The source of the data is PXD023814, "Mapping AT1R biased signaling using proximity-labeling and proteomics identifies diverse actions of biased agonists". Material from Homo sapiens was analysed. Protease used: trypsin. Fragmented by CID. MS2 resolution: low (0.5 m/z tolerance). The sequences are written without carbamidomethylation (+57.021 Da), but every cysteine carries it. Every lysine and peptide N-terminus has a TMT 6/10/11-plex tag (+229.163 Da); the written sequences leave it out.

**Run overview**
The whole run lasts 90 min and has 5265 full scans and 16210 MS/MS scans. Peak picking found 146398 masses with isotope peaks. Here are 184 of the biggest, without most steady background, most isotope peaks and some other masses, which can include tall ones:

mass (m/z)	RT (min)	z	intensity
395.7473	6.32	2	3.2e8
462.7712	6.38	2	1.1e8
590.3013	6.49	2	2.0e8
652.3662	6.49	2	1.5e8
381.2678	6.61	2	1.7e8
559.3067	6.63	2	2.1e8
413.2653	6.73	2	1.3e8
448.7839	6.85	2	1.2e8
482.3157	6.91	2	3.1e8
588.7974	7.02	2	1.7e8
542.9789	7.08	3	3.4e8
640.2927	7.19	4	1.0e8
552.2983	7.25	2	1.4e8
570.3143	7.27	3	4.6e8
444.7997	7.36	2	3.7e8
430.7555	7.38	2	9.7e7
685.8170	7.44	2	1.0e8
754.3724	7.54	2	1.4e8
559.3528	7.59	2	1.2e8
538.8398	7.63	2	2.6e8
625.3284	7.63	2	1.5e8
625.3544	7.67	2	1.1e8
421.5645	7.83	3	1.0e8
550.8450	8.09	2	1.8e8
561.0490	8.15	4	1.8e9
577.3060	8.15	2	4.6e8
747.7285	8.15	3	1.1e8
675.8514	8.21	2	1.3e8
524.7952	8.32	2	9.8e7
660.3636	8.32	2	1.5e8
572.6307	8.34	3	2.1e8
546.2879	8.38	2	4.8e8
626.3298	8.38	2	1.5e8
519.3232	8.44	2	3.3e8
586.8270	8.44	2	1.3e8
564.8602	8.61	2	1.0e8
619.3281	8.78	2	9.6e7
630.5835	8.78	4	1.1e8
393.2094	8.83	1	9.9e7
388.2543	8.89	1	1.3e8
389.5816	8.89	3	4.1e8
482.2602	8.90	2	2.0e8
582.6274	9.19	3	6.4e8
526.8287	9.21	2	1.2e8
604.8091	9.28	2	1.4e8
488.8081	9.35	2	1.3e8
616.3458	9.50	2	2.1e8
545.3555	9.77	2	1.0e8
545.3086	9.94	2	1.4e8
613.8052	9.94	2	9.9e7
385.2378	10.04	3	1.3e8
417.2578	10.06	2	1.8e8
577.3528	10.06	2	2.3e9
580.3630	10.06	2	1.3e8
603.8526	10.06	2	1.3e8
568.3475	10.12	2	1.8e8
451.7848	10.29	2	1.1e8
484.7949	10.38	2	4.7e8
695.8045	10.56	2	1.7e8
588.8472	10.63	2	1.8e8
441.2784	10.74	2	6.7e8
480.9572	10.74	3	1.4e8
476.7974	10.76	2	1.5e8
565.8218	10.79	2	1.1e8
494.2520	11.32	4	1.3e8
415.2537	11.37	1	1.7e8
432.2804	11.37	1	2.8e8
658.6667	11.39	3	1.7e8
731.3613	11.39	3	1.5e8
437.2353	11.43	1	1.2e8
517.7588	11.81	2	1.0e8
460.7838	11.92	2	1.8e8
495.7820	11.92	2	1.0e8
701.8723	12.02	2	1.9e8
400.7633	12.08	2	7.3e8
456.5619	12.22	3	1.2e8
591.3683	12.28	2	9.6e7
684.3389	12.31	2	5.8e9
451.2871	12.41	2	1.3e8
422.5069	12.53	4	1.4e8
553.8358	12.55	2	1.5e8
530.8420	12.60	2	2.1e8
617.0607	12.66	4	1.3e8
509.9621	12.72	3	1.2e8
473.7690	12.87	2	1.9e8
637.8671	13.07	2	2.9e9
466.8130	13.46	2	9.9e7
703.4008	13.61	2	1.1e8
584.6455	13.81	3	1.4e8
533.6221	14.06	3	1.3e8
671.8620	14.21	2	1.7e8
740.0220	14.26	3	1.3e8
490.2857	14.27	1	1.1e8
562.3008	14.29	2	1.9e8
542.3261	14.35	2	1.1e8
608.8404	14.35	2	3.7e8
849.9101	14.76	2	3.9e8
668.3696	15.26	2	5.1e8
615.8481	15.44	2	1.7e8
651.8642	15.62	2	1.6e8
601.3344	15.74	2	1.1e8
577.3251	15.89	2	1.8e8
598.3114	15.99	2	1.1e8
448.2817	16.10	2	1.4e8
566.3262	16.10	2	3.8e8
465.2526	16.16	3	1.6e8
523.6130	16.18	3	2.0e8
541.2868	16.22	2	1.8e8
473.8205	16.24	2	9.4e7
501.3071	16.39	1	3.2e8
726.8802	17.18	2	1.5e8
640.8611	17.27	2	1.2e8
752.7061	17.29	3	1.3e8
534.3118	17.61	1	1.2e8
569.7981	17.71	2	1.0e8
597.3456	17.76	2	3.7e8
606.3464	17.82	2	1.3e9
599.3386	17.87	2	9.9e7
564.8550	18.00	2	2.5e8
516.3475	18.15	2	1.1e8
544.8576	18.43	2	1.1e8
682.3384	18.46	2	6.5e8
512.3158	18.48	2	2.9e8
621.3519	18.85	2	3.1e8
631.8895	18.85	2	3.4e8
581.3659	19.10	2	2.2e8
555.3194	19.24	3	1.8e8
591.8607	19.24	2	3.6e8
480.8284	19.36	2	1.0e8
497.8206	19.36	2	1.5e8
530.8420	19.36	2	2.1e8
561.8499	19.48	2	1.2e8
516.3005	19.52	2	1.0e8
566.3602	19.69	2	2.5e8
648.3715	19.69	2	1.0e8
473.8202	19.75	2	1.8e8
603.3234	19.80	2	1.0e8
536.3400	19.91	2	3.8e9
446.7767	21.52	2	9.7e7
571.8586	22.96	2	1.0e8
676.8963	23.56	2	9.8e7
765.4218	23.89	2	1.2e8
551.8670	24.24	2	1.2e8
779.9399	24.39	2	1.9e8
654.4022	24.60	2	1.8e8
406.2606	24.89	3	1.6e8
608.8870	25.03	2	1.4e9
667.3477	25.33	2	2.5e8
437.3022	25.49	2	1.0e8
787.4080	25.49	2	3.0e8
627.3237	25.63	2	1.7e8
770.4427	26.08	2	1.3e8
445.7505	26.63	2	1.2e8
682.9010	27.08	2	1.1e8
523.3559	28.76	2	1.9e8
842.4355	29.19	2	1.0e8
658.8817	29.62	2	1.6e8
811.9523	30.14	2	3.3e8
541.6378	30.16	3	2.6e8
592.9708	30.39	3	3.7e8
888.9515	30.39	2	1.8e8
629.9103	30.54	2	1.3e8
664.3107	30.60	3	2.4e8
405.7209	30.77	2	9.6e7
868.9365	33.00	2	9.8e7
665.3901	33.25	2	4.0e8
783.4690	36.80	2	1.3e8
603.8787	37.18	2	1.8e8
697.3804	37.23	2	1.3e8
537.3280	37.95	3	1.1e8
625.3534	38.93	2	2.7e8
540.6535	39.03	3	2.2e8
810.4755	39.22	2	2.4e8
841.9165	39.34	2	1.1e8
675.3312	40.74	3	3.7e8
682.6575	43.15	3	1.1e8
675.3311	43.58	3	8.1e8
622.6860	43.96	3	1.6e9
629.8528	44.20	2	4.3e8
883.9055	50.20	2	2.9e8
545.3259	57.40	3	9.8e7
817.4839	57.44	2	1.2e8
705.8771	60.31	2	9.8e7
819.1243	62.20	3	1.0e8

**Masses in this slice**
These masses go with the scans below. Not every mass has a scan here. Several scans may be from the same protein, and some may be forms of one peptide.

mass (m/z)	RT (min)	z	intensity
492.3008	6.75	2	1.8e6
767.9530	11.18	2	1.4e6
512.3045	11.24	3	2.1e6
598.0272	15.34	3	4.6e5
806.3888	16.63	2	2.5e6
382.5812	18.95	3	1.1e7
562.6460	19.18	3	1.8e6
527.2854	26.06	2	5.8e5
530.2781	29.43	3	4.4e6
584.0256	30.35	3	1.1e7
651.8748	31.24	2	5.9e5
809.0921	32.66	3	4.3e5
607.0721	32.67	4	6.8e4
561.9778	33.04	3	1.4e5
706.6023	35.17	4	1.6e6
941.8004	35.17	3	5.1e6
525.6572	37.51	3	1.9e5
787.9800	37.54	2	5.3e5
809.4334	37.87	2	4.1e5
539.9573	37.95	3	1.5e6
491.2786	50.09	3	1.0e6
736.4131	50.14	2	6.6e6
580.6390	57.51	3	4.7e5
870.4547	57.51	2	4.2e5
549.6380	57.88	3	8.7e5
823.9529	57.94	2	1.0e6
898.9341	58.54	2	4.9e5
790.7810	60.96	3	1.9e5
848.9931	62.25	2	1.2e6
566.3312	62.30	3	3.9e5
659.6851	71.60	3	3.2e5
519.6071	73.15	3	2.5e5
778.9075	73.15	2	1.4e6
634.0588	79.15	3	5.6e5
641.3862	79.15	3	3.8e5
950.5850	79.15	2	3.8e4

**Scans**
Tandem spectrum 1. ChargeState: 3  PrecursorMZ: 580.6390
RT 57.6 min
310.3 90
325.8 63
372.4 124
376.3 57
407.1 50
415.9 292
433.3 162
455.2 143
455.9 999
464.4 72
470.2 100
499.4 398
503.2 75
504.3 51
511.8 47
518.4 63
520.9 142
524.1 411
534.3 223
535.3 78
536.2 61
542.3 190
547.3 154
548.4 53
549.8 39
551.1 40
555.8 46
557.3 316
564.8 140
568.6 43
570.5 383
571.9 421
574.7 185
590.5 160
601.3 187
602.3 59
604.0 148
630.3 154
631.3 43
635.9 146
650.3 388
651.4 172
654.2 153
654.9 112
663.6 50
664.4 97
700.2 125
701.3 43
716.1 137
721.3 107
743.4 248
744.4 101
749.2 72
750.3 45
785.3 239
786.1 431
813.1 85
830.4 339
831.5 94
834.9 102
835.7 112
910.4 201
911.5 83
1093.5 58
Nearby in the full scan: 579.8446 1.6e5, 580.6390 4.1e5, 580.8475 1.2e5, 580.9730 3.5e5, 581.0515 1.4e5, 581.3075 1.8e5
Peak identities: 470.2 (y4), 601.3 (y5 +M), 700.2 (y6 +V), 407.1 (y7²⁺ +L), 910.4 (y8 +P), 455.9 (y8²⁺), 499.4 (y9²⁺ +S), 555.8 (y10²⁺ +L), 630.3 (b4), 743.4 (b5 +L), 372.4 (b5²⁺), 830.4 (b6 +S), 464.4 (b7²⁺ +P), 520.9 (b8²⁺ +L), 570.5 (b9²⁺ +V), 635.9 (b10²⁺ +M), 716.1 (b11²⁺ +C), 511.8 (b8-H2O²⁺), 574.7 (prec-H2O³⁺), 631.3 (b4 isotope), 701.3 (y6 isotope), 831.5 (b6 isotope), 911.5 (y8 isotope)
Top candidate: GETLLSPLVMCGPH (near certain, 99%)

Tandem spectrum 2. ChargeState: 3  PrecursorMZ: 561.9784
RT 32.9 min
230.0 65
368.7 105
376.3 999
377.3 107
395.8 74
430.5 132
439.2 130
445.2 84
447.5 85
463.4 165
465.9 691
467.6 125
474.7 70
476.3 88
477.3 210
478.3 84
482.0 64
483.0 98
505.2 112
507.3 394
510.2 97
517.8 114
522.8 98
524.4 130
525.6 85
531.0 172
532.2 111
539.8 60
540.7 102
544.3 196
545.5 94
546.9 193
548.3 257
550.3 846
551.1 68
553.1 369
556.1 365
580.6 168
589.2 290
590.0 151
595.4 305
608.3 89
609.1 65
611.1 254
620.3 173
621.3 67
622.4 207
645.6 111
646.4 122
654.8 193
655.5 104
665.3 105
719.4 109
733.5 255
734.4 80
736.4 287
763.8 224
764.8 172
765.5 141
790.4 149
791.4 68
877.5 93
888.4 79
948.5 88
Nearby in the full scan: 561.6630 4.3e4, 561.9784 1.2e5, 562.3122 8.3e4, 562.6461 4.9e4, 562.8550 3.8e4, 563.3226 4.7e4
Peak identities: 376.3 (y1 +K), 507.3 (y2 +M), 622.4 (y3 +D), 736.4 (y4 +N), 368.7 (y4²⁺), 476.3 (y7²⁺ +GSA), 620.3 (b3 +NLY), 733.5 (b4 +I), 948.5 (b7 +GSA), 474.7 (b7²⁺), 589.2 (b9²⁺ +ND), 654.8 (b10²⁺ +M), 719.4 (y4-NH3), 465.9 (b7-H2O²⁺), 790.4 (y5-NH3 or b5), 877.5 (b6 or y6-NH3), 556.1 (prec-H2O³⁺), 377.3 (y1 isotope), 621.3 (b3 isotope), 734.4 (b4 isotope)
Top candidate: NLYIGSANDMK (near certain, 99%)

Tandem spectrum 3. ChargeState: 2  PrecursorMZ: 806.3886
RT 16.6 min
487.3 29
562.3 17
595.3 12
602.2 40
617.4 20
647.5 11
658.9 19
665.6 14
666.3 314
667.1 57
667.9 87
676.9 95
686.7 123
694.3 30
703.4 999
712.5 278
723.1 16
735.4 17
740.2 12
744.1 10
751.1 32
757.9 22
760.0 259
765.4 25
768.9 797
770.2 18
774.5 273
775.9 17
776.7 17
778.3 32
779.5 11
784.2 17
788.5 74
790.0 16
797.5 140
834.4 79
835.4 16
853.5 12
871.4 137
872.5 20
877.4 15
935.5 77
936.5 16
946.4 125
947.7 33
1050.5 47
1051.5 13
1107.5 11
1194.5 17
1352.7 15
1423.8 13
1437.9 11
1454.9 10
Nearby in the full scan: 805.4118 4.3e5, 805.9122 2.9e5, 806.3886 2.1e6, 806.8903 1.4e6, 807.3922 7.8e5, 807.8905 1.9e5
Peak identities: 778.3 (y9), 946.4 (y11 +PA), 666.3 (b4), 834.4 (b6 +PA), 935.5 (b7 +T), 1050.5 (b8 +D), 1194.5 (b10 +GS), 487.3 (y6-H2O), 797.5 (prec-H2O²⁺), 667.1 (b4 isotope), 835.4 (b6 isotope), 936.5 (b7 isotope), 1051.5 (b8 isotope)
Top candidate: YDSAPATDGSGTALG (near certain, 99%)

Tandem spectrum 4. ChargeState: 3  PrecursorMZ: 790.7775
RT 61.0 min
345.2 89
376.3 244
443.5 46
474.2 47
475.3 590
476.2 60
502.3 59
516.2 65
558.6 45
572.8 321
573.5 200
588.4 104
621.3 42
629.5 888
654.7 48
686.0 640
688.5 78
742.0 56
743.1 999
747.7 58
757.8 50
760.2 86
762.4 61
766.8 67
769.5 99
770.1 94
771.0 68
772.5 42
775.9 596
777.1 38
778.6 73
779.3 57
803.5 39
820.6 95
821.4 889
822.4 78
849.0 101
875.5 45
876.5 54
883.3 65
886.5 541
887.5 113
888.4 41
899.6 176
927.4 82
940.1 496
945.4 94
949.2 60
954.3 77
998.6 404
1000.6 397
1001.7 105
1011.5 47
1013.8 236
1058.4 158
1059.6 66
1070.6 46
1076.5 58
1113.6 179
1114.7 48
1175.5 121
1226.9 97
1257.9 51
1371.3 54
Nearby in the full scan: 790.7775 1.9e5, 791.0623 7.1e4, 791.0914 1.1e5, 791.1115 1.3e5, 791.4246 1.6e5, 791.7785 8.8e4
Peak identities: 345.2 (y3 +IGR), 573.5 (y5 +LD), 688.5 (y6 +D), 886.5 (y8 +PT), 1000.6 (y9 +N), 1113.6 (y10 +I), 1226.9 (y11 +L), 572.8 (b8²⁺), 1257.9 (b9 +L), 629.5 (b9²⁺), 686.0 (b10²⁺ +I), 743.1 (b11²⁺ +N), 899.6 (b14²⁺ +PTD), 1013.8 (b16²⁺ +LD), 772.5 (y7-NH3), 588.4 (a3), 887.5 (y8 isotope), 1001.7 (y9 isotope), 1114.7 (y10 isotope)
Top candidate: RETTVSQLLINPTDLDIGR (very likely, 90%)

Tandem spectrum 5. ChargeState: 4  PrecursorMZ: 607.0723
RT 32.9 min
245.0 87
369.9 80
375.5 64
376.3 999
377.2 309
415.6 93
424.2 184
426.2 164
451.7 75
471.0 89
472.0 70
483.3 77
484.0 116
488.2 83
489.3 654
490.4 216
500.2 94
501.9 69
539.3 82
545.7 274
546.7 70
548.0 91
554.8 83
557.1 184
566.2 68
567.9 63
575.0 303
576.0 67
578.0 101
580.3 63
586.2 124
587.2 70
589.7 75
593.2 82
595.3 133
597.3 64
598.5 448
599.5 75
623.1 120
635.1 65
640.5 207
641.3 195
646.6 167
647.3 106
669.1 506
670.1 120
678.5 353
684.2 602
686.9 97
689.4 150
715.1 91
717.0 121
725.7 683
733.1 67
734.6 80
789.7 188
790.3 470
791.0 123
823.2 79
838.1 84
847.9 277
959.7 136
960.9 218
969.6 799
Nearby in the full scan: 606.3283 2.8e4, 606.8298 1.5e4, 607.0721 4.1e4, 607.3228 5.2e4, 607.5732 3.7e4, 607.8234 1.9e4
Peak identities: 376.3 (y1 +K), 489.3 (y2 +L), 424.2 (y5²⁺ +NED), 369.9 (b4²⁺), 426.2 (b5²⁺ +I), 548.0 (b7²⁺ +QD), 669.1 (b9²⁺ +LE), 725.7 (b10²⁺ +I), 790.3 (b11²⁺ +E), 595.3 (b8-H2O²⁺), 838.1 (b12-H2O²⁺), 377.2 (y1 isotope)
Top candidate: EHQNIQDLEIENEDLK (near certain, 99%)

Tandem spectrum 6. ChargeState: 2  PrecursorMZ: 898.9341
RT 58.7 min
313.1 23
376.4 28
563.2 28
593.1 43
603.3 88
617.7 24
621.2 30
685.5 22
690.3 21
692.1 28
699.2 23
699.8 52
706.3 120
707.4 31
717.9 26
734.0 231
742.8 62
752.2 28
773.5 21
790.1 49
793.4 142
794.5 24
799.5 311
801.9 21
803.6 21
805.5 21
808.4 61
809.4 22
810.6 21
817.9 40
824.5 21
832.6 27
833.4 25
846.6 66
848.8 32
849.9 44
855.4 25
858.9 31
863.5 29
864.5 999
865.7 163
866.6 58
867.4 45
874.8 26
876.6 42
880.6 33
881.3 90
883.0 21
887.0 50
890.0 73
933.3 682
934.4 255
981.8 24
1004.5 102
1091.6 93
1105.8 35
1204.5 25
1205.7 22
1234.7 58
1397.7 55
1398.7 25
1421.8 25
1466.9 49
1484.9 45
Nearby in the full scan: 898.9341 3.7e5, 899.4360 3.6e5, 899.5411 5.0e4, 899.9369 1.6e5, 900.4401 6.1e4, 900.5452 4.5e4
Peak identities: 313.1 (y2 +MY), 563.2 (y4 +YS), 933.3 (y8), 1004.5 (y9 +A), 1091.6 (y10 +S), 1204.5 (y11 +L), 706.3 (b4), 793.4 (b5 +S), 864.5 (b6 +A), 1105.8 (b9 +PGS), 1234.7 (b10 +E), 1397.7 (b11 +Y), 1484.9 (b12 +S), 846.6 (b6-H2O), 1466.9 (b12-H2O), 890.0 (prec-H2O²⁺), 707.4 (b4 isotope), 794.5 (b5 isotope), 865.7 (b6 isotope), 934.4 (y8 isotope), 1205.7 (y11 isotope), 1398.7 (b11 isotope)
Top candidate: LSYLSAPGSEYSMY (near certain, 99%)

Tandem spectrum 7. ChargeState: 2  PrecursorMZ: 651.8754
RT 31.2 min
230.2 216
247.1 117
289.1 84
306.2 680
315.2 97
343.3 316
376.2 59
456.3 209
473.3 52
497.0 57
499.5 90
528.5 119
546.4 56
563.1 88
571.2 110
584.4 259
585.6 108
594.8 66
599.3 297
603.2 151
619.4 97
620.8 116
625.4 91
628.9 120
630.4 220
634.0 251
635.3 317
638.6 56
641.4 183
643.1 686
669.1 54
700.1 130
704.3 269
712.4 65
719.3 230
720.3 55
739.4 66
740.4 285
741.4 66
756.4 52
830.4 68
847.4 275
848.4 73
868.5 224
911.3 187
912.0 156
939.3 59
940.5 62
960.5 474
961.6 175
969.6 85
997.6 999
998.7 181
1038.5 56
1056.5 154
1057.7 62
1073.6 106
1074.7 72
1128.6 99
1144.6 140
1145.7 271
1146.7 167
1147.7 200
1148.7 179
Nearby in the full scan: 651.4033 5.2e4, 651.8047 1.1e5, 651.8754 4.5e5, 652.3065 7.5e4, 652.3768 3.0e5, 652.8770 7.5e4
Peak identities: 306.2 (y2 +MR), 563.1 (y4 +QE), 719.3 (y6 +GV), 847.4 (y7 +Q), 960.5 (y8 +L), 343.3 (b1 +L), 456.3 (b2 +L), 584.4 (b3 +Q), 641.4 (b4 +G), 740.4 (b5 +V), 868.5 (b6 +Q), 997.6 (b7 +E), 1128.6 (b8 +M), 289.1 (y2-NH3), 830.4 (y7-NH3), 315.2 (a1), 712.4 (a5), 969.6 (a7), 643.1 (prec-H2O²⁺), 720.3 (y6 isotope), 741.4 (b5 isotope), 848.4 (y7 isotope), 961.6 (y8 isotope), 998.7 (b7 isotope)
Top candidate: LLQGVQEMR (near certain, 99%)

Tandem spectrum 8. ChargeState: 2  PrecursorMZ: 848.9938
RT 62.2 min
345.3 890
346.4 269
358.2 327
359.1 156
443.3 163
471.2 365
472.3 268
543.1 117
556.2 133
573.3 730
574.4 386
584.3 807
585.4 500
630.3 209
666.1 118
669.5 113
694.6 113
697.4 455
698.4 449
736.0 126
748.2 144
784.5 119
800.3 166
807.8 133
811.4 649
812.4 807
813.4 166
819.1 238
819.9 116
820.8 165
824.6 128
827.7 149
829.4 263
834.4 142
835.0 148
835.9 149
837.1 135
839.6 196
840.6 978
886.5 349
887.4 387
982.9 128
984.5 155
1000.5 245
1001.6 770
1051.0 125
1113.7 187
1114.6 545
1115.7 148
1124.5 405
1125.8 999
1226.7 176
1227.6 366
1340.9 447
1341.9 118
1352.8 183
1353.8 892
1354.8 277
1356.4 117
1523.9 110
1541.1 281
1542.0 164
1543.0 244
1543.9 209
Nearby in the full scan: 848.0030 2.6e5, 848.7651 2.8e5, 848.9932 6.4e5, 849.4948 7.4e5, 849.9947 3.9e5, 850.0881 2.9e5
Relative to scan 4, this peptide measures about 673.34 Da lighter. Shared peaks include that scan's y5, y8, y9 and y11. Shifted by that mass: that scan's b9 to 584.3 (b3 here).
Peak identities: 573.3 (y5), 886.5 (y8 +PTD), 1000.5 (y9 +N), 1226.7 (y11 +LI), 358.2 (b1 +Q), 471.2 (b2 +L), 584.3 (b3 +L), 697.4 (b4 +I), 811.4 (b5 +N), 1124.5 (b8 +PTD), 1352.8 (b10 +LD), 443.3 (a2), 556.2 (y5-NH3 or a3)
Top candidate: QLLINPTDLDIGR (near certain, 99%)

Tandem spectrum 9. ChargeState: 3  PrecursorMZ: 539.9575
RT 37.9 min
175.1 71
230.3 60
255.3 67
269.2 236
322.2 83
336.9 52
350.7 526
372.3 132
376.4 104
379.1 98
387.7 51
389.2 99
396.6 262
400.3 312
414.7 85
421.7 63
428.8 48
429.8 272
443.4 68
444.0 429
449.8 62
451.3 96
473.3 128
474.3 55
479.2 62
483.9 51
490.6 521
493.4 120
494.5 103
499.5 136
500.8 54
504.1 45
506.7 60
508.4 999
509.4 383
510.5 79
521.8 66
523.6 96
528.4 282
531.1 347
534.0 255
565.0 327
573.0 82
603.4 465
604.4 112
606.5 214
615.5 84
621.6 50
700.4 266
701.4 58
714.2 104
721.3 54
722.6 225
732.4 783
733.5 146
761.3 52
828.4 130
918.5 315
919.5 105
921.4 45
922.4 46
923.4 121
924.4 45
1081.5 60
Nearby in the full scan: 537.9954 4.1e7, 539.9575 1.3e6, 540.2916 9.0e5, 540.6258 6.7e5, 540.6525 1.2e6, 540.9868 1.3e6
Peak identities: 175.1 (y1 +R), 389.2 (y3 +VD), 603.4 (y5 +LT), 732.4 (y6 +E), 918.5 (y7 +W), 1081.5 (y8 +Y), 400.3 (b2 +GI), 269.2 (b3²⁺ +H), 700.4 (b4 +Y), 350.7 (b4²⁺), 444.0 (b5²⁺ +W), 508.4 (b6²⁺ +E), 565.0 (b7²⁺ +L), 615.5 (b8²⁺ +T), 722.6 (b10²⁺ +VD), 473.3 (y4-NH3), 499.5 (b6-H2O²⁺), 606.5 (b8-H2O²⁺), 372.3 (a2), 534.0 (prec-H2O³⁺), 474.3 (y4-NH3 isotope), 604.4 (y5 isotope), 701.4 (b4 isotope), 733.5 (y6 isotope), 919.5 (y7 isotope)
Top candidate: GIHYWELTVDR (near certain, 99%)

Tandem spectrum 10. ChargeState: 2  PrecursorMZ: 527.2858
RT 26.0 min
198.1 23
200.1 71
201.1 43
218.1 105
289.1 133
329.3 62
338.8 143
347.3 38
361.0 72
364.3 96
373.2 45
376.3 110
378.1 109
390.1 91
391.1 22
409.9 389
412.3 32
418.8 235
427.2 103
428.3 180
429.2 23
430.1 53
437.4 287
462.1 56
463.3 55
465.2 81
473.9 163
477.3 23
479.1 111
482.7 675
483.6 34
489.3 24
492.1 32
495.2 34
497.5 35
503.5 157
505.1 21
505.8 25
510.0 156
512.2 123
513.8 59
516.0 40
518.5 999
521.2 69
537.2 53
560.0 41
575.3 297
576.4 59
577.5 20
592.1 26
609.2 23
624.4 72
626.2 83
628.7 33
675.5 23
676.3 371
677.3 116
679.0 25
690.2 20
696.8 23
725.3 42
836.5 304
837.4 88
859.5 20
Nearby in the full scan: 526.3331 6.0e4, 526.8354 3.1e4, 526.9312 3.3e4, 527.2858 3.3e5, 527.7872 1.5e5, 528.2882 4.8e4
Peak identities: 218.1 (y2 +QA), 378.1 (y3 +C), 479.1 (y4 +T), 626.2 (y5 +F), 725.3 (y6 +V), 329.3 (b1 +V), 428.3 (b2 +V), 575.3 (b3 +F), 676.3 (b4 +T), 836.5 (b5 +C), 200.1 (y2-H2O), 361.0 (y3-NH3), 462.1 (y4-NH3), 609.2 (y5-NH3), 518.5 (prec-H2O²⁺), 429.2 (b2 isotope), 576.4 (b3 isotope), 677.3 (b4 isotope), 837.4 (b5 isotope)
Top candidate: VVFTCQA (near certain, 99%)

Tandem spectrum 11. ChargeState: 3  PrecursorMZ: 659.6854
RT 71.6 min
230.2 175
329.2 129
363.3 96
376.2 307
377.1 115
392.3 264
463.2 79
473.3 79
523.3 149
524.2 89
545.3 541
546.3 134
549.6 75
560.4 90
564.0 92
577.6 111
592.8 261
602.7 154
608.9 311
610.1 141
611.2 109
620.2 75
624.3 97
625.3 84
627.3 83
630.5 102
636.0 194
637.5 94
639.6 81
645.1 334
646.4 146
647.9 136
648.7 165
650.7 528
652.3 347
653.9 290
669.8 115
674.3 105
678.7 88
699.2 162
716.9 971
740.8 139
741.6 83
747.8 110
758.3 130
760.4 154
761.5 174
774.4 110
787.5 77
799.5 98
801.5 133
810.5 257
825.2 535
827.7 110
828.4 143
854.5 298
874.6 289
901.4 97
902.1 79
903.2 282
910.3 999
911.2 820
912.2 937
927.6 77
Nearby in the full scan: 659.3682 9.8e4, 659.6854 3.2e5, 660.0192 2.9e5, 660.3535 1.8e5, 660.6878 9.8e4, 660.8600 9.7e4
Peak identities: 376.2 (y1 +K), 463.2 (y2 +S), 761.5 (y5 +ALN), 912.2 (y6 +E[+21.9819]), 652.3 (y9²⁺ +MFL), 716.9 (y10²⁺ +E), 774.4 (y11²⁺ +D), 825.2 (y12²⁺ +T), 329.2 (b1 +V), 545.3 (b3 +TD), 674.3 (b4 +E), 608.9 (b8²⁺), 801.5 (b12²⁺), 787.5 (b5-H2O), 653.9 (prec-H2O³⁺), 546.3 (b3 isotope)
Top candidate: VTDEMFLEALNSK and a sodium ion in place of a proton (+21.982 Da), position not fixed by the fragments (very likely, 90%)

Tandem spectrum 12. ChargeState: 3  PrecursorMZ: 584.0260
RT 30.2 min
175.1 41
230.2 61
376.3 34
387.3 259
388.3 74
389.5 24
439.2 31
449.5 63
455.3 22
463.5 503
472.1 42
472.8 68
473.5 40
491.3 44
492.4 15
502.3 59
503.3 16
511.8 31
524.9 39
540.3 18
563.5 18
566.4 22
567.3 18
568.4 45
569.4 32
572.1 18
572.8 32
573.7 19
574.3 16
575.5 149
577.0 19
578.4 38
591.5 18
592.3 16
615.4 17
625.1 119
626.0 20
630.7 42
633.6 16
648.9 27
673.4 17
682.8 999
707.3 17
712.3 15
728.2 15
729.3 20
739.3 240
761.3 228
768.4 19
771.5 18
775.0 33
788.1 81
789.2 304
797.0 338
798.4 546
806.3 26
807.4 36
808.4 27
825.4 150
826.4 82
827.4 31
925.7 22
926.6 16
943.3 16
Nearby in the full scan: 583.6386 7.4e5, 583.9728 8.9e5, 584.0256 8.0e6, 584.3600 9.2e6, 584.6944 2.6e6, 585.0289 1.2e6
Peak identities: 175.1 (y1 +R), 387.3 (y3 +IV), 502.3 (y4 +D), 825.4 (y7 +PPE), 455.3 (b2 +PQ), 568.4 (b3 +L), 925.7 (b4 +K), 463.5 (b4²⁺), 511.8 (b5²⁺ +P), 625.1 (b7²⁺ +PE), 682.8 (b8²⁺ +D), 739.3 (b9²⁺ +I), 807.4 (y7-H2O), 388.3 (y3 isotope), 503.3 (y4 isotope), 826.4 (y7 isotope), 926.6 (b4 isotope)
Top candidate: PQLKPPEDIVR (near certain, 99%)

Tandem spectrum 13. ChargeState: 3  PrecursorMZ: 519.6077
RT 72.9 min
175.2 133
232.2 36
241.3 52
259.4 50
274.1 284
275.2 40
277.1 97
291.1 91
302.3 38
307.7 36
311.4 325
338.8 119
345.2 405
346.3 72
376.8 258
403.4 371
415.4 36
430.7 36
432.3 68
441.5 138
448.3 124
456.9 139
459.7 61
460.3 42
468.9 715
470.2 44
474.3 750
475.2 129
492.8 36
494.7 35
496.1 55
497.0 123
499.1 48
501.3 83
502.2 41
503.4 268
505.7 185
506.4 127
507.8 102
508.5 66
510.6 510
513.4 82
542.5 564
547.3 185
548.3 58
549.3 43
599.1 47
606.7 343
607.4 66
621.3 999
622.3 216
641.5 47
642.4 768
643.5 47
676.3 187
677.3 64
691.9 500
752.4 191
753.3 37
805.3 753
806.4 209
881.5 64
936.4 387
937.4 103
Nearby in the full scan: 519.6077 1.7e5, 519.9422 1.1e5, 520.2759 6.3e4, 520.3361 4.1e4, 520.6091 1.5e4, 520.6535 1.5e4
Peak identities: 175.2 (y1 +R), 274.1 (y2 +V), 345.2 (y3 +A), 474.3 (y4 +E), 621.3 (y5 +F), 311.4 (y5²⁺), 752.4 (y6 +M), 376.8 (y6²⁺), 881.5 (y7 +E), 441.5 (y7²⁺), 505.7 (y8²⁺ +E), 448.3 (b2 +AF), 547.3 (b3 +V), 676.3 (b4 +E), 338.8 (b4²⁺), 805.3 (b5 +E), 403.4 (b5²⁺), 936.4 (b6 +M), 468.9 (b6²⁺), 542.5 (b7²⁺ +F), 606.7 (b8²⁺ +E), 642.4 (b9²⁺ +A), 691.9 (b10²⁺ +V), 432.3 (y7-H2O²⁺), 459.7 (b6-H2O²⁺), 475.2 (y4 isotope), 548.3 (b3 isotope), 622.3 (y5 isotope), 677.3 (b4 isotope), 753.3 (y6 isotope), 806.4 (b5 isotope), 937.4 (b6 isotope)
Top candidate: AFVEEMFEAVR (very likely, 90%)

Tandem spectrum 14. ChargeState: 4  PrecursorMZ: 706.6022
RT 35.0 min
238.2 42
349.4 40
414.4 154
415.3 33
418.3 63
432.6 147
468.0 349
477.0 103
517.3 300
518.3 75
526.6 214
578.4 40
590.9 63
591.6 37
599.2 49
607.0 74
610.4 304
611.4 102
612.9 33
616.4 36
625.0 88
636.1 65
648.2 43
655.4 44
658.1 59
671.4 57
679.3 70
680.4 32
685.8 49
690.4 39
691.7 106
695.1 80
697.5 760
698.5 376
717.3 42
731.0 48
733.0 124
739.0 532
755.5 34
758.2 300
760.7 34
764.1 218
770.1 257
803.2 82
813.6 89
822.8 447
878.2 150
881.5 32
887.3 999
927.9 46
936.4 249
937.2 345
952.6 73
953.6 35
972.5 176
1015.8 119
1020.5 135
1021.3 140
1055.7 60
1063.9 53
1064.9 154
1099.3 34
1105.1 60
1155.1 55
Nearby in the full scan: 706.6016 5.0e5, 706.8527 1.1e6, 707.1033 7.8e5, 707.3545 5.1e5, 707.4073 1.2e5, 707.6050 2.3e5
Peak identities: 418.3 (y4), 517.3 (y5 +V), 616.4 (y6 +V), 578.4 (y11²⁺), 636.1 (y12²⁺ +D), 758.2 (y14²⁺ +DE), 822.8 (y15²⁺ +E), 887.3 (y16²⁺ +E), 936.4 (y17²⁺ +V), 625.0 (y17³⁺), 1015.8 (y19²⁺ +SA), 739.0 (y21³⁺ +SP), 414.4 (b2 +AI), 610.4 (b4 +PV), 697.5 (b5 +S), 881.5 (b7 +PS), 952.6 (b8 +A), 477.0 (b8²⁺), 526.6 (b9²⁺ +V), 813.6 (y15-H2O²⁺), 415.3 (b2 isotope), 518.3 (y5 isotope), 611.4 (b4 isotope), 698.5 (b5 isotope), 953.6 (b8 isotope)
Top candidate: AIPVSPSAVEEDEDEDGHTVVATAR (near certain, 99%)

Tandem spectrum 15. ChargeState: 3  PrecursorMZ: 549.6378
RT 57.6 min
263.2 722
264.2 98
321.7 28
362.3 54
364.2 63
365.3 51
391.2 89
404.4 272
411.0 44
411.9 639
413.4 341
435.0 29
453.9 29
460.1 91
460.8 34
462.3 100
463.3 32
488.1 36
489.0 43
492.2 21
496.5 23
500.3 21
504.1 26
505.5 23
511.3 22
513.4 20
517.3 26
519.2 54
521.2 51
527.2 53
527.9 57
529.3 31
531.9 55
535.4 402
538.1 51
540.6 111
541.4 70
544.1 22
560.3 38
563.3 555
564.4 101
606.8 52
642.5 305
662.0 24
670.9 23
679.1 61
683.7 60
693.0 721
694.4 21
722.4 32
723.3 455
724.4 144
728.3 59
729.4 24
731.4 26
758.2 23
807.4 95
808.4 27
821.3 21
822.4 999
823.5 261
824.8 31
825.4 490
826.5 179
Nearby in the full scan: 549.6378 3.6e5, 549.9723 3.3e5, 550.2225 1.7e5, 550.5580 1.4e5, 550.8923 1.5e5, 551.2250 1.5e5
Peak identities: 263.2 (y2 +PF), 364.2 (y3 +T), 825.4 (y8), 560.3 (b4), 723.3 (b5 +Y), 822.4 (b6 +V), 411.9 (b6²⁺), 460.1 (b7²⁺ +P), 642.5 (b11²⁺), 693.0 (b12²⁺ +T), 807.4 (y8-H2O), 404.4 (y8-H2O²⁺), 724.4 (b5 isotope), 808.4 (y8-H2O isotope), 823.5 (b6 isotope), 826.5 (y8 isotope)
Top candidate: VSSGYVPPPVATPF (near certain, 99%)

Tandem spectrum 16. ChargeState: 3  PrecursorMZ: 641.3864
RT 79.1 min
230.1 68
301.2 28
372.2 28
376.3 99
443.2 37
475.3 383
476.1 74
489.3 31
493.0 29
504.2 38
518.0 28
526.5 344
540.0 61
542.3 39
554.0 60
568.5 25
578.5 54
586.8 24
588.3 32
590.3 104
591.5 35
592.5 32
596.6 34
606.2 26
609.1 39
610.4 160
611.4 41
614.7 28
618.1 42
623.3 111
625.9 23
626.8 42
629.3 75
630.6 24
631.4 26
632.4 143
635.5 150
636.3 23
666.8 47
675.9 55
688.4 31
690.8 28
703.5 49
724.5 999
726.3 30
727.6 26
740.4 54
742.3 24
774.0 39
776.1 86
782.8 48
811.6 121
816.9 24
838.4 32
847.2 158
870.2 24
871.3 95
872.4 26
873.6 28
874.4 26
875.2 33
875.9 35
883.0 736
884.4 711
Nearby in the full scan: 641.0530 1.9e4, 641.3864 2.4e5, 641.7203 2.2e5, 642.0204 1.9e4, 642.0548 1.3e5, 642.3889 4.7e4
Peak identities: none made
Top candidate: no confident match

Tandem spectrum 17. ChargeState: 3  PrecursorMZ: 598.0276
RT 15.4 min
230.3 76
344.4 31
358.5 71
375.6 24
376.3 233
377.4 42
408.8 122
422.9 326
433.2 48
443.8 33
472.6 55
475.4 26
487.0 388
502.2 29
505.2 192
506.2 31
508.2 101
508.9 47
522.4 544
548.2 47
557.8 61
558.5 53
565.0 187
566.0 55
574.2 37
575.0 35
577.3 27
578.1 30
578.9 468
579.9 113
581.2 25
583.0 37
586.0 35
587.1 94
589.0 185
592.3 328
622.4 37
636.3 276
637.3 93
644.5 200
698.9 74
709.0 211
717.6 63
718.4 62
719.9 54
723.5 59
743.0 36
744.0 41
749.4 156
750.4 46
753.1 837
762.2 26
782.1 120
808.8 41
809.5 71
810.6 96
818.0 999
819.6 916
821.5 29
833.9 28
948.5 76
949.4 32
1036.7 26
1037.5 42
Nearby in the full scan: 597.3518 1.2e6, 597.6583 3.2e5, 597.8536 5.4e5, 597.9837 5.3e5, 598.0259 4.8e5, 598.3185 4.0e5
Peak identities: 376.3 (y1 +K), 505.2 (y2 +E), 636.3 (y3 +M), 749.4 (y4 +L), 948.5 (y6 +QA), 422.9 (b3²⁺ +KQE), 487.0 (b4²⁺ +Q), 522.4 (b5²⁺ +A), 578.9 (b6²⁺ +L), 644.5 (b7²⁺ +M), 709.0 (b8²⁺ +E), 592.3 (prec-H2O³⁺), 377.4 (y1 isotope), 506.2 (y2 isotope), 637.3 (y3 isotope), 750.4 (y4 isotope), 949.4 (y6 isotope)
Top candidate: KQEQALMEK (near certain, 99%)

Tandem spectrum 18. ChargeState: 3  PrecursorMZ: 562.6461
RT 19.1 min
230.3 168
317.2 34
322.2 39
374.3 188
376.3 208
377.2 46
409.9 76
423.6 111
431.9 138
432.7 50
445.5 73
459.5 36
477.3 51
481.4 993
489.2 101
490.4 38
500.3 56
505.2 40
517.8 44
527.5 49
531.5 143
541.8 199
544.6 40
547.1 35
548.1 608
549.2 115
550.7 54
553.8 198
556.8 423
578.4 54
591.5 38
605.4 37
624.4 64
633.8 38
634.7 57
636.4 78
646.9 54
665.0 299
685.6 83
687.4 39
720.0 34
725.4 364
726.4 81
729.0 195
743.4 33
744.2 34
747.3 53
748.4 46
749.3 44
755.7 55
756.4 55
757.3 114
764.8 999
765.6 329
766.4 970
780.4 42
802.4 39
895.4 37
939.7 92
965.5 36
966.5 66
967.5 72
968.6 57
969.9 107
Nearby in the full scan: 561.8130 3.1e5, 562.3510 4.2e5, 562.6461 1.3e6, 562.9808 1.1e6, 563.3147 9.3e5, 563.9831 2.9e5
Peak identities: 376.3 (y1 +K), 477.3 (y2 +T), 624.4 (y3 +F), 725.4 (y4 +T), 431.9 (y5²⁺ +D[+21.9819]), 500.3 (y6²⁺ +H), 578.4 (y8²⁺ +VG), 685.6 (y10²⁺ +TL), 317.2 (b1 +S), 687.4 (b5), 481.4 (b7²⁺ +HD[+21.9819]), 605.4 (b9²⁺ +TF), 531.5 (b3 or b8²⁺), 556.8 (prec-H2O³⁺), 377.2 (y1 isotope), 726.4 (y4 isotope)
Top candidate: STLVGHDTFTK, carrying a sodium ion in place of a proton (+21.982 Da) at an undetermined site (very likely, 90%)

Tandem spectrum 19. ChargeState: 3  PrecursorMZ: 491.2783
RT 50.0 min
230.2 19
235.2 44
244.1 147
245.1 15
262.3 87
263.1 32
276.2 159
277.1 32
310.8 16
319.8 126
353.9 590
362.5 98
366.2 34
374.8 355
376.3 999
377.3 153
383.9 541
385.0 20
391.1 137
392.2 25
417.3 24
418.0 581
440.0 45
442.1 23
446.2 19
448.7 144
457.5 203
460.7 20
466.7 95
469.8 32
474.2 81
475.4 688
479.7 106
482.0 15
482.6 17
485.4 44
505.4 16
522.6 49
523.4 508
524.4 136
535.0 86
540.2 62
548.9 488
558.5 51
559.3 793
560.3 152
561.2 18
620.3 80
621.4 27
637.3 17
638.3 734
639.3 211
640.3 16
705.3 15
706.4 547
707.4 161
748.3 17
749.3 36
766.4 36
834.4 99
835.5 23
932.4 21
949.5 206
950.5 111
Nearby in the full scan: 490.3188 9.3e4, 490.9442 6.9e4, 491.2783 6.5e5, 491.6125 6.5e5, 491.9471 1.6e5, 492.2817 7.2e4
Peak identities: 376.3 (y1 +K), 523.4 (y2 +F), 262.3 (y2²⁺), 638.3 (y3 +D), 319.8 (y3²⁺), 766.4 (y4 +Q), 383.9 (y4²⁺), 457.5 (y5²⁺ +F), 559.3 (b3 +DTL), 706.4 (b4 +F), 353.9 (b4²⁺), 834.4 (b5 +Q), 418.0 (b5²⁺), 949.5 (b6 +D), 475.4 (b6²⁺), 548.9 (b7²⁺ +F), 620.3 (y3-H2O), 374.8 (y4-H2O²⁺), 932.4 (b6-NH3), 448.7 (y5-NH3²⁺ or y5-H2O²⁺), 466.7 (b6-H2O²⁺ or b6-NH3²⁺), 377.3 (y1 isotope), 524.4 (y2 isotope), 560.3 (b3 isotope), 639.3 (y3 isotope), 707.4 (b4 isotope), 835.5 (b5 isotope), 950.5 (b6 isotope)
Top candidate: DTLFQDFK (near certain, 99%)

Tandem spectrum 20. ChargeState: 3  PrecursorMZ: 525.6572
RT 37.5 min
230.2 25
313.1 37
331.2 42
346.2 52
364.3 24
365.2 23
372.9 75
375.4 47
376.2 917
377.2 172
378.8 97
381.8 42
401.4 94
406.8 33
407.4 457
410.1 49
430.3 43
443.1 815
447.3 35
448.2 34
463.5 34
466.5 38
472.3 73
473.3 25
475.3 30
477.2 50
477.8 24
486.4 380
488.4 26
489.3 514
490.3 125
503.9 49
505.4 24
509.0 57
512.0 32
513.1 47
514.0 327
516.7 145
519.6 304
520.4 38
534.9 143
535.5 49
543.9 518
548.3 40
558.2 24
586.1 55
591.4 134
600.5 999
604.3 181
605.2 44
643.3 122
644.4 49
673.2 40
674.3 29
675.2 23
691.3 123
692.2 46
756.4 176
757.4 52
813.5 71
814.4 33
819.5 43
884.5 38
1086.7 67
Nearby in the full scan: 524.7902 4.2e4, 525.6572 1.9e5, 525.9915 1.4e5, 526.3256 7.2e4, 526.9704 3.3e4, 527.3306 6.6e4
Peak identities: 376.2 (y1 +K), 489.3 (y2 +L), 604.3 (y3 +D), 691.3 (y4 +S), 381.8 (y5²⁺ +A), 819.5 (y6 +G), 331.2 (b1 +T), 430.3 (b2 +V), 643.3 (b4 +VN), 756.4 (b5 +I), 378.8 (b5²⁺), 813.5 (b6 +G), 407.4 (b6²⁺), 884.5 (b7 +A), 443.1 (b7²⁺), 486.4 (b8²⁺ +S), 1086.7 (b9 +D), 543.9 (b9²⁺), 600.5 (b10²⁺ +L), 472.3 (y2-NH3), 401.4 (y6-H2O²⁺), 534.9 (b9-H2O²⁺), 591.4 (b10-H2O²⁺), 519.6 (prec-H2O³⁺), 377.2 (y1 isotope), 473.3 (y2-NH3 isotope), 490.3 (y2 isotope), 605.2 (y3 isotope), 644.4 (b4 isotope), 692.2 (y4 isotope), 757.4 (b5 isotope), 814.4 (b6 isotope)
Top candidate: TVVNIGASDLK (near certain, 99%)

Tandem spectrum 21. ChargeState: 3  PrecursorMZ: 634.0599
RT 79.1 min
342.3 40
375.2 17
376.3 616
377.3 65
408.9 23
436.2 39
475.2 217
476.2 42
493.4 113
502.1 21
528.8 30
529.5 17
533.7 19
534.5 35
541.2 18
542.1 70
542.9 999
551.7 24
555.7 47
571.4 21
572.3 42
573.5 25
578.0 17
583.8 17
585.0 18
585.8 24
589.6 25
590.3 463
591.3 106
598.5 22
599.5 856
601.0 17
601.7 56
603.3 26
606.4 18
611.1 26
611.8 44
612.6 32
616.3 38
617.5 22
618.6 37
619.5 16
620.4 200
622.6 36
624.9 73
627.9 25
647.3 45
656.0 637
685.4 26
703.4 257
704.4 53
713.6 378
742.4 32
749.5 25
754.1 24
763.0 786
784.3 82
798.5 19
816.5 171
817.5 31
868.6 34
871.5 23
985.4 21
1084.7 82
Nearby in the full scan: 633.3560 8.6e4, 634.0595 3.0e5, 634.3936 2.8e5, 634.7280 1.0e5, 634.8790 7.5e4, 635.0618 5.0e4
Peak identities: 376.3 (y1 +K), 475.2 (y2 +V), 590.3 (y3 +D), 703.4 (y4 +L), 816.5 (y5 +L), 742.4 (b6), 871.5 (b7 +E), 436.2 (b7²⁺), 493.4 (b8²⁺ +N), 1084.7 (b9 +V), 542.9 (b9²⁺), 599.5 (b10²⁺ +L), 656.0 (b11²⁺ +L), 713.6 (b12²⁺ +D), 763.0 (b13²⁺ +V), 572.3 (y3-H2O), 685.4 (y4-H2O), 377.3 (y1 isotope), 476.2 (y2 isotope), 591.3 (y3 isotope), 817.5 (y5 isotope)
Top candidate: AAAVSLENVLLDVK (very likely, 90%)

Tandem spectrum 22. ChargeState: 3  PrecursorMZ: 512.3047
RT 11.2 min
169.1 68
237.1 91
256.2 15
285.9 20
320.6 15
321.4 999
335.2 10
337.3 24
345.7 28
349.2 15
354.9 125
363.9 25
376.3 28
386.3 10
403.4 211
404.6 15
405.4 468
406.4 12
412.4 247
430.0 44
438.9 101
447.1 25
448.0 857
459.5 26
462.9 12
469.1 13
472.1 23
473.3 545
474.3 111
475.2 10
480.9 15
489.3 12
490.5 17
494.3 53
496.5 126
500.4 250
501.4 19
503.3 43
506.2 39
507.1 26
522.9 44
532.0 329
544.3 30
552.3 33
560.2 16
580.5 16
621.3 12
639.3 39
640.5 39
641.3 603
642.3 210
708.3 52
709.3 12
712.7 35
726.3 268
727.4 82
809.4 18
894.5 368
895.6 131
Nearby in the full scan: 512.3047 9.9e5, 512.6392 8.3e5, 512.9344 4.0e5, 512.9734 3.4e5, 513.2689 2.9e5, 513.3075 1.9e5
Peak identities: 376.3 (y1 +K), 473.3 (y2 +P), 237.1 (y2²⁺), 544.3 (y3 +A), 641.3 (y4 +P), 321.4 (y4²⁺), 405.4 (y6²⁺ +PA), 552.3 (b4), 639.3 (b5 +S), 726.3 (b6 +S), 363.9 (b6²⁺), 412.4 (b7²⁺ +P), 894.5 (b8 +A), 448.0 (b8²⁺), 496.5 (b9²⁺ +P), 532.0 (b10²⁺ +A), 708.3 (b6-H2O), 354.9 (b6-H2O²⁺), 403.4 (b7-H2O²⁺), 438.9 (b8-H2O²⁺), 522.9 (b10-H2O²⁺), 474.3 (y2 isotope), 642.3 (y4 isotope), 709.3 (b6-H2O isotope), 727.4 (b6 isotope), 895.6 (b8 isotope)
Top candidate: GPPASSPAPAPK (near certain, 99%)

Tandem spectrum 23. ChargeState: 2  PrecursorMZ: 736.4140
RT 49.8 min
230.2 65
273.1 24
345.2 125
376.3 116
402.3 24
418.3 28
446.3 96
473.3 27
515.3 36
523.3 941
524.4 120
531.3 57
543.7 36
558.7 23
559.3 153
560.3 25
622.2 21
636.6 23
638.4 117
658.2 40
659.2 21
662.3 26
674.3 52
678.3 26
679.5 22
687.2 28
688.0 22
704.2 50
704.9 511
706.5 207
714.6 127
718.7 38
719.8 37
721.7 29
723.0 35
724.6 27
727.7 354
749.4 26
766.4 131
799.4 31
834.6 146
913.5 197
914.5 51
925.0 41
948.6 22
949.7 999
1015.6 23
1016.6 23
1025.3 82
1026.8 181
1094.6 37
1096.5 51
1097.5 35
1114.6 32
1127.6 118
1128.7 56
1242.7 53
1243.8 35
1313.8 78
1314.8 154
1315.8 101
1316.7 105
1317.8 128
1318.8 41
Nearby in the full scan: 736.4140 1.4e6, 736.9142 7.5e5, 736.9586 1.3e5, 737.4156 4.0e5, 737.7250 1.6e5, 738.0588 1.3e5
The same neutral mass as scan 19, in a different charge state and at about the same time. Shared peaks include that scan's b3, b4, b5, y1, y2, y3 and y4.
Peak identities: 376.3 (y1 +K), 523.3 (y2 +F), 638.4 (y3 +D), 766.4 (y4 +Q), 913.5 (y5 +F), 1127.6 (y7 +TL), 345.2 (b1 +D), 446.3 (b2 +T), 559.3 (b3 +L), 706.5 (b4 +F), 834.6 (b5 +Q), 1096.5 (b7 +DF), 749.4 (y4-NH3), 418.3 (a2), 531.3 (a3), 727.7 (prec-H2O²⁺), 524.4 (y2 isotope), 560.3 (b3 isotope), 914.5 (y5 isotope), 1097.5 (b7 isotope), 1128.7 (y7 isotope)
Top candidate: DTLFQDFK (near certain, 99%)

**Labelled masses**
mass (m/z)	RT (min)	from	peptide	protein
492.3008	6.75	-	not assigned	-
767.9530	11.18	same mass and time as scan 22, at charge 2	GPPASSPAPAPK	ZYX
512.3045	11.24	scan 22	GPPASSPAPAPK	ZYX
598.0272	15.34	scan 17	KQEQALMEK	FMNL2
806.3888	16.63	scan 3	YDSAPATDGSGTALG	Streptavidin (P22629) of Streptomyces avidinii, a contaminant
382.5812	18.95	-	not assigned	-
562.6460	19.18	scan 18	STLVGHDTFTK with a sodium ion in place of a proton (+21.982 Da); the site is not settled	Streptavidin (P22629) of Streptomyces avidinii, a contaminant
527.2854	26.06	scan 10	VVFTCQA	KIRREL1
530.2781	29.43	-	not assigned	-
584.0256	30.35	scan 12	PQLKPPEDIVR	TJP1
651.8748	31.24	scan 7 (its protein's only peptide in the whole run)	LLQGVQEMR	PHLDB3 (rests on one peptide)
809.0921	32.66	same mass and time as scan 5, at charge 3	EHQNIQDLEIENEDLK	UACA
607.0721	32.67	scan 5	EHQNIQDLEIENEDLK	UACA
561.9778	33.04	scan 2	NLYIGSANDMK	FRMPD4
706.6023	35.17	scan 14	AIPVSPSAVEEDEDEDGHTVVATAR	TJP1
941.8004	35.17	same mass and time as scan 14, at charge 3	AIPVSPSAVEEDEDEDGHTVVATAR	TJP1
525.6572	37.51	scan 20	TVVNIGASDLK	PLS1
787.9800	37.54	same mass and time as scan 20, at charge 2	TVVNIGASDLK	PLS1
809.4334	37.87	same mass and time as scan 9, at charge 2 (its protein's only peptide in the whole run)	GIHYWELTVDR	TRIM9 (rests on one peptide)
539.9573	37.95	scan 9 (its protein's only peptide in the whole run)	GIHYWELTVDR	TRIM9 (rests on one peptide)
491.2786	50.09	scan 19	DTLFQDFK	MYO1D
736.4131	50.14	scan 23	DTLFQDFK	MYO1D
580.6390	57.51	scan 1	GETLLSPLVMCGPH	TJP1
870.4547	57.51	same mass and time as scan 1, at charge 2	GETLLSPLVMCGPH	TJP1
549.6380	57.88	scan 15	VSSGYVPPPVATPF	ZYX
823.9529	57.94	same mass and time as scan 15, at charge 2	VSSGYVPPPVATPF	ZYX
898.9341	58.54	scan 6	LSYLSAPGSEYSMY	TJP1
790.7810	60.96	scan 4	RETTVSQLLINPTDLDIGR	KIRREL1
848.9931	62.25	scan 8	QLLINPTDLDIGR	KIRREL1
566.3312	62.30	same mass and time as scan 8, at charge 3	QLLINPTDLDIGR	KIRREL1
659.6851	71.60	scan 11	VTDEMFLEALNSK plus a sodium ion in place of a proton (+21.982 Da), site not determined	MYO1D
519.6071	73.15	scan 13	AFVEEMFEAVR	MFAP3
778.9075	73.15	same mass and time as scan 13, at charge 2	AFVEEMFEAVR	MFAP3
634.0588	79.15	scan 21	AAAVSLENVLLDVK	FMNL2 (or a close relative)
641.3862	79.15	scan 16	not assigned	-
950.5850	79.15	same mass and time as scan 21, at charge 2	AAAVSLENVLLDVK	FMNL2 (or a close relative)

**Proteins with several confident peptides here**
- Scans 1, 6, 12 and 14: 4 peptides of Tight junction protein 1 (TJP1, Q07157). These scans cover residues 820-833, 1332-1342, 1613-1637 and 1690-1703 of its 1748 residues.
- Scans 3 and 18: 2 peptides of Streptavidin (P22629, Streptomyces avidinii), a common contaminant. These scans cover residues 84-98 and 146-156 of its 183 residues.
- Scans 4, 8 and 10: 3 peptides of Kin of IRRE-like protein 1 (KIRREL1, Q96J84). These scans cover residues 178-196 and 240-246 of its 757 residues.
- Scans 11, 19 and 23: 2 peptides of Unconventional myosin-Id (MYO1D, O94832). These scans cover residues 466-478 and 525-532 of its 1006 residues.
- Scans 15 and 22: 2 peptides of Zyxin (ZYX, Q15942). These scans cover residues 168-181 and 254-265 of its 572 residues.
- Scans 17 and 21: 2 peptides of Formin-like protein 2 (FMNL2, Q96PY5). These scans cover residues 891-904 and 993-1001 of its 1086 residues. 1 of the peptides could also come from a close relative.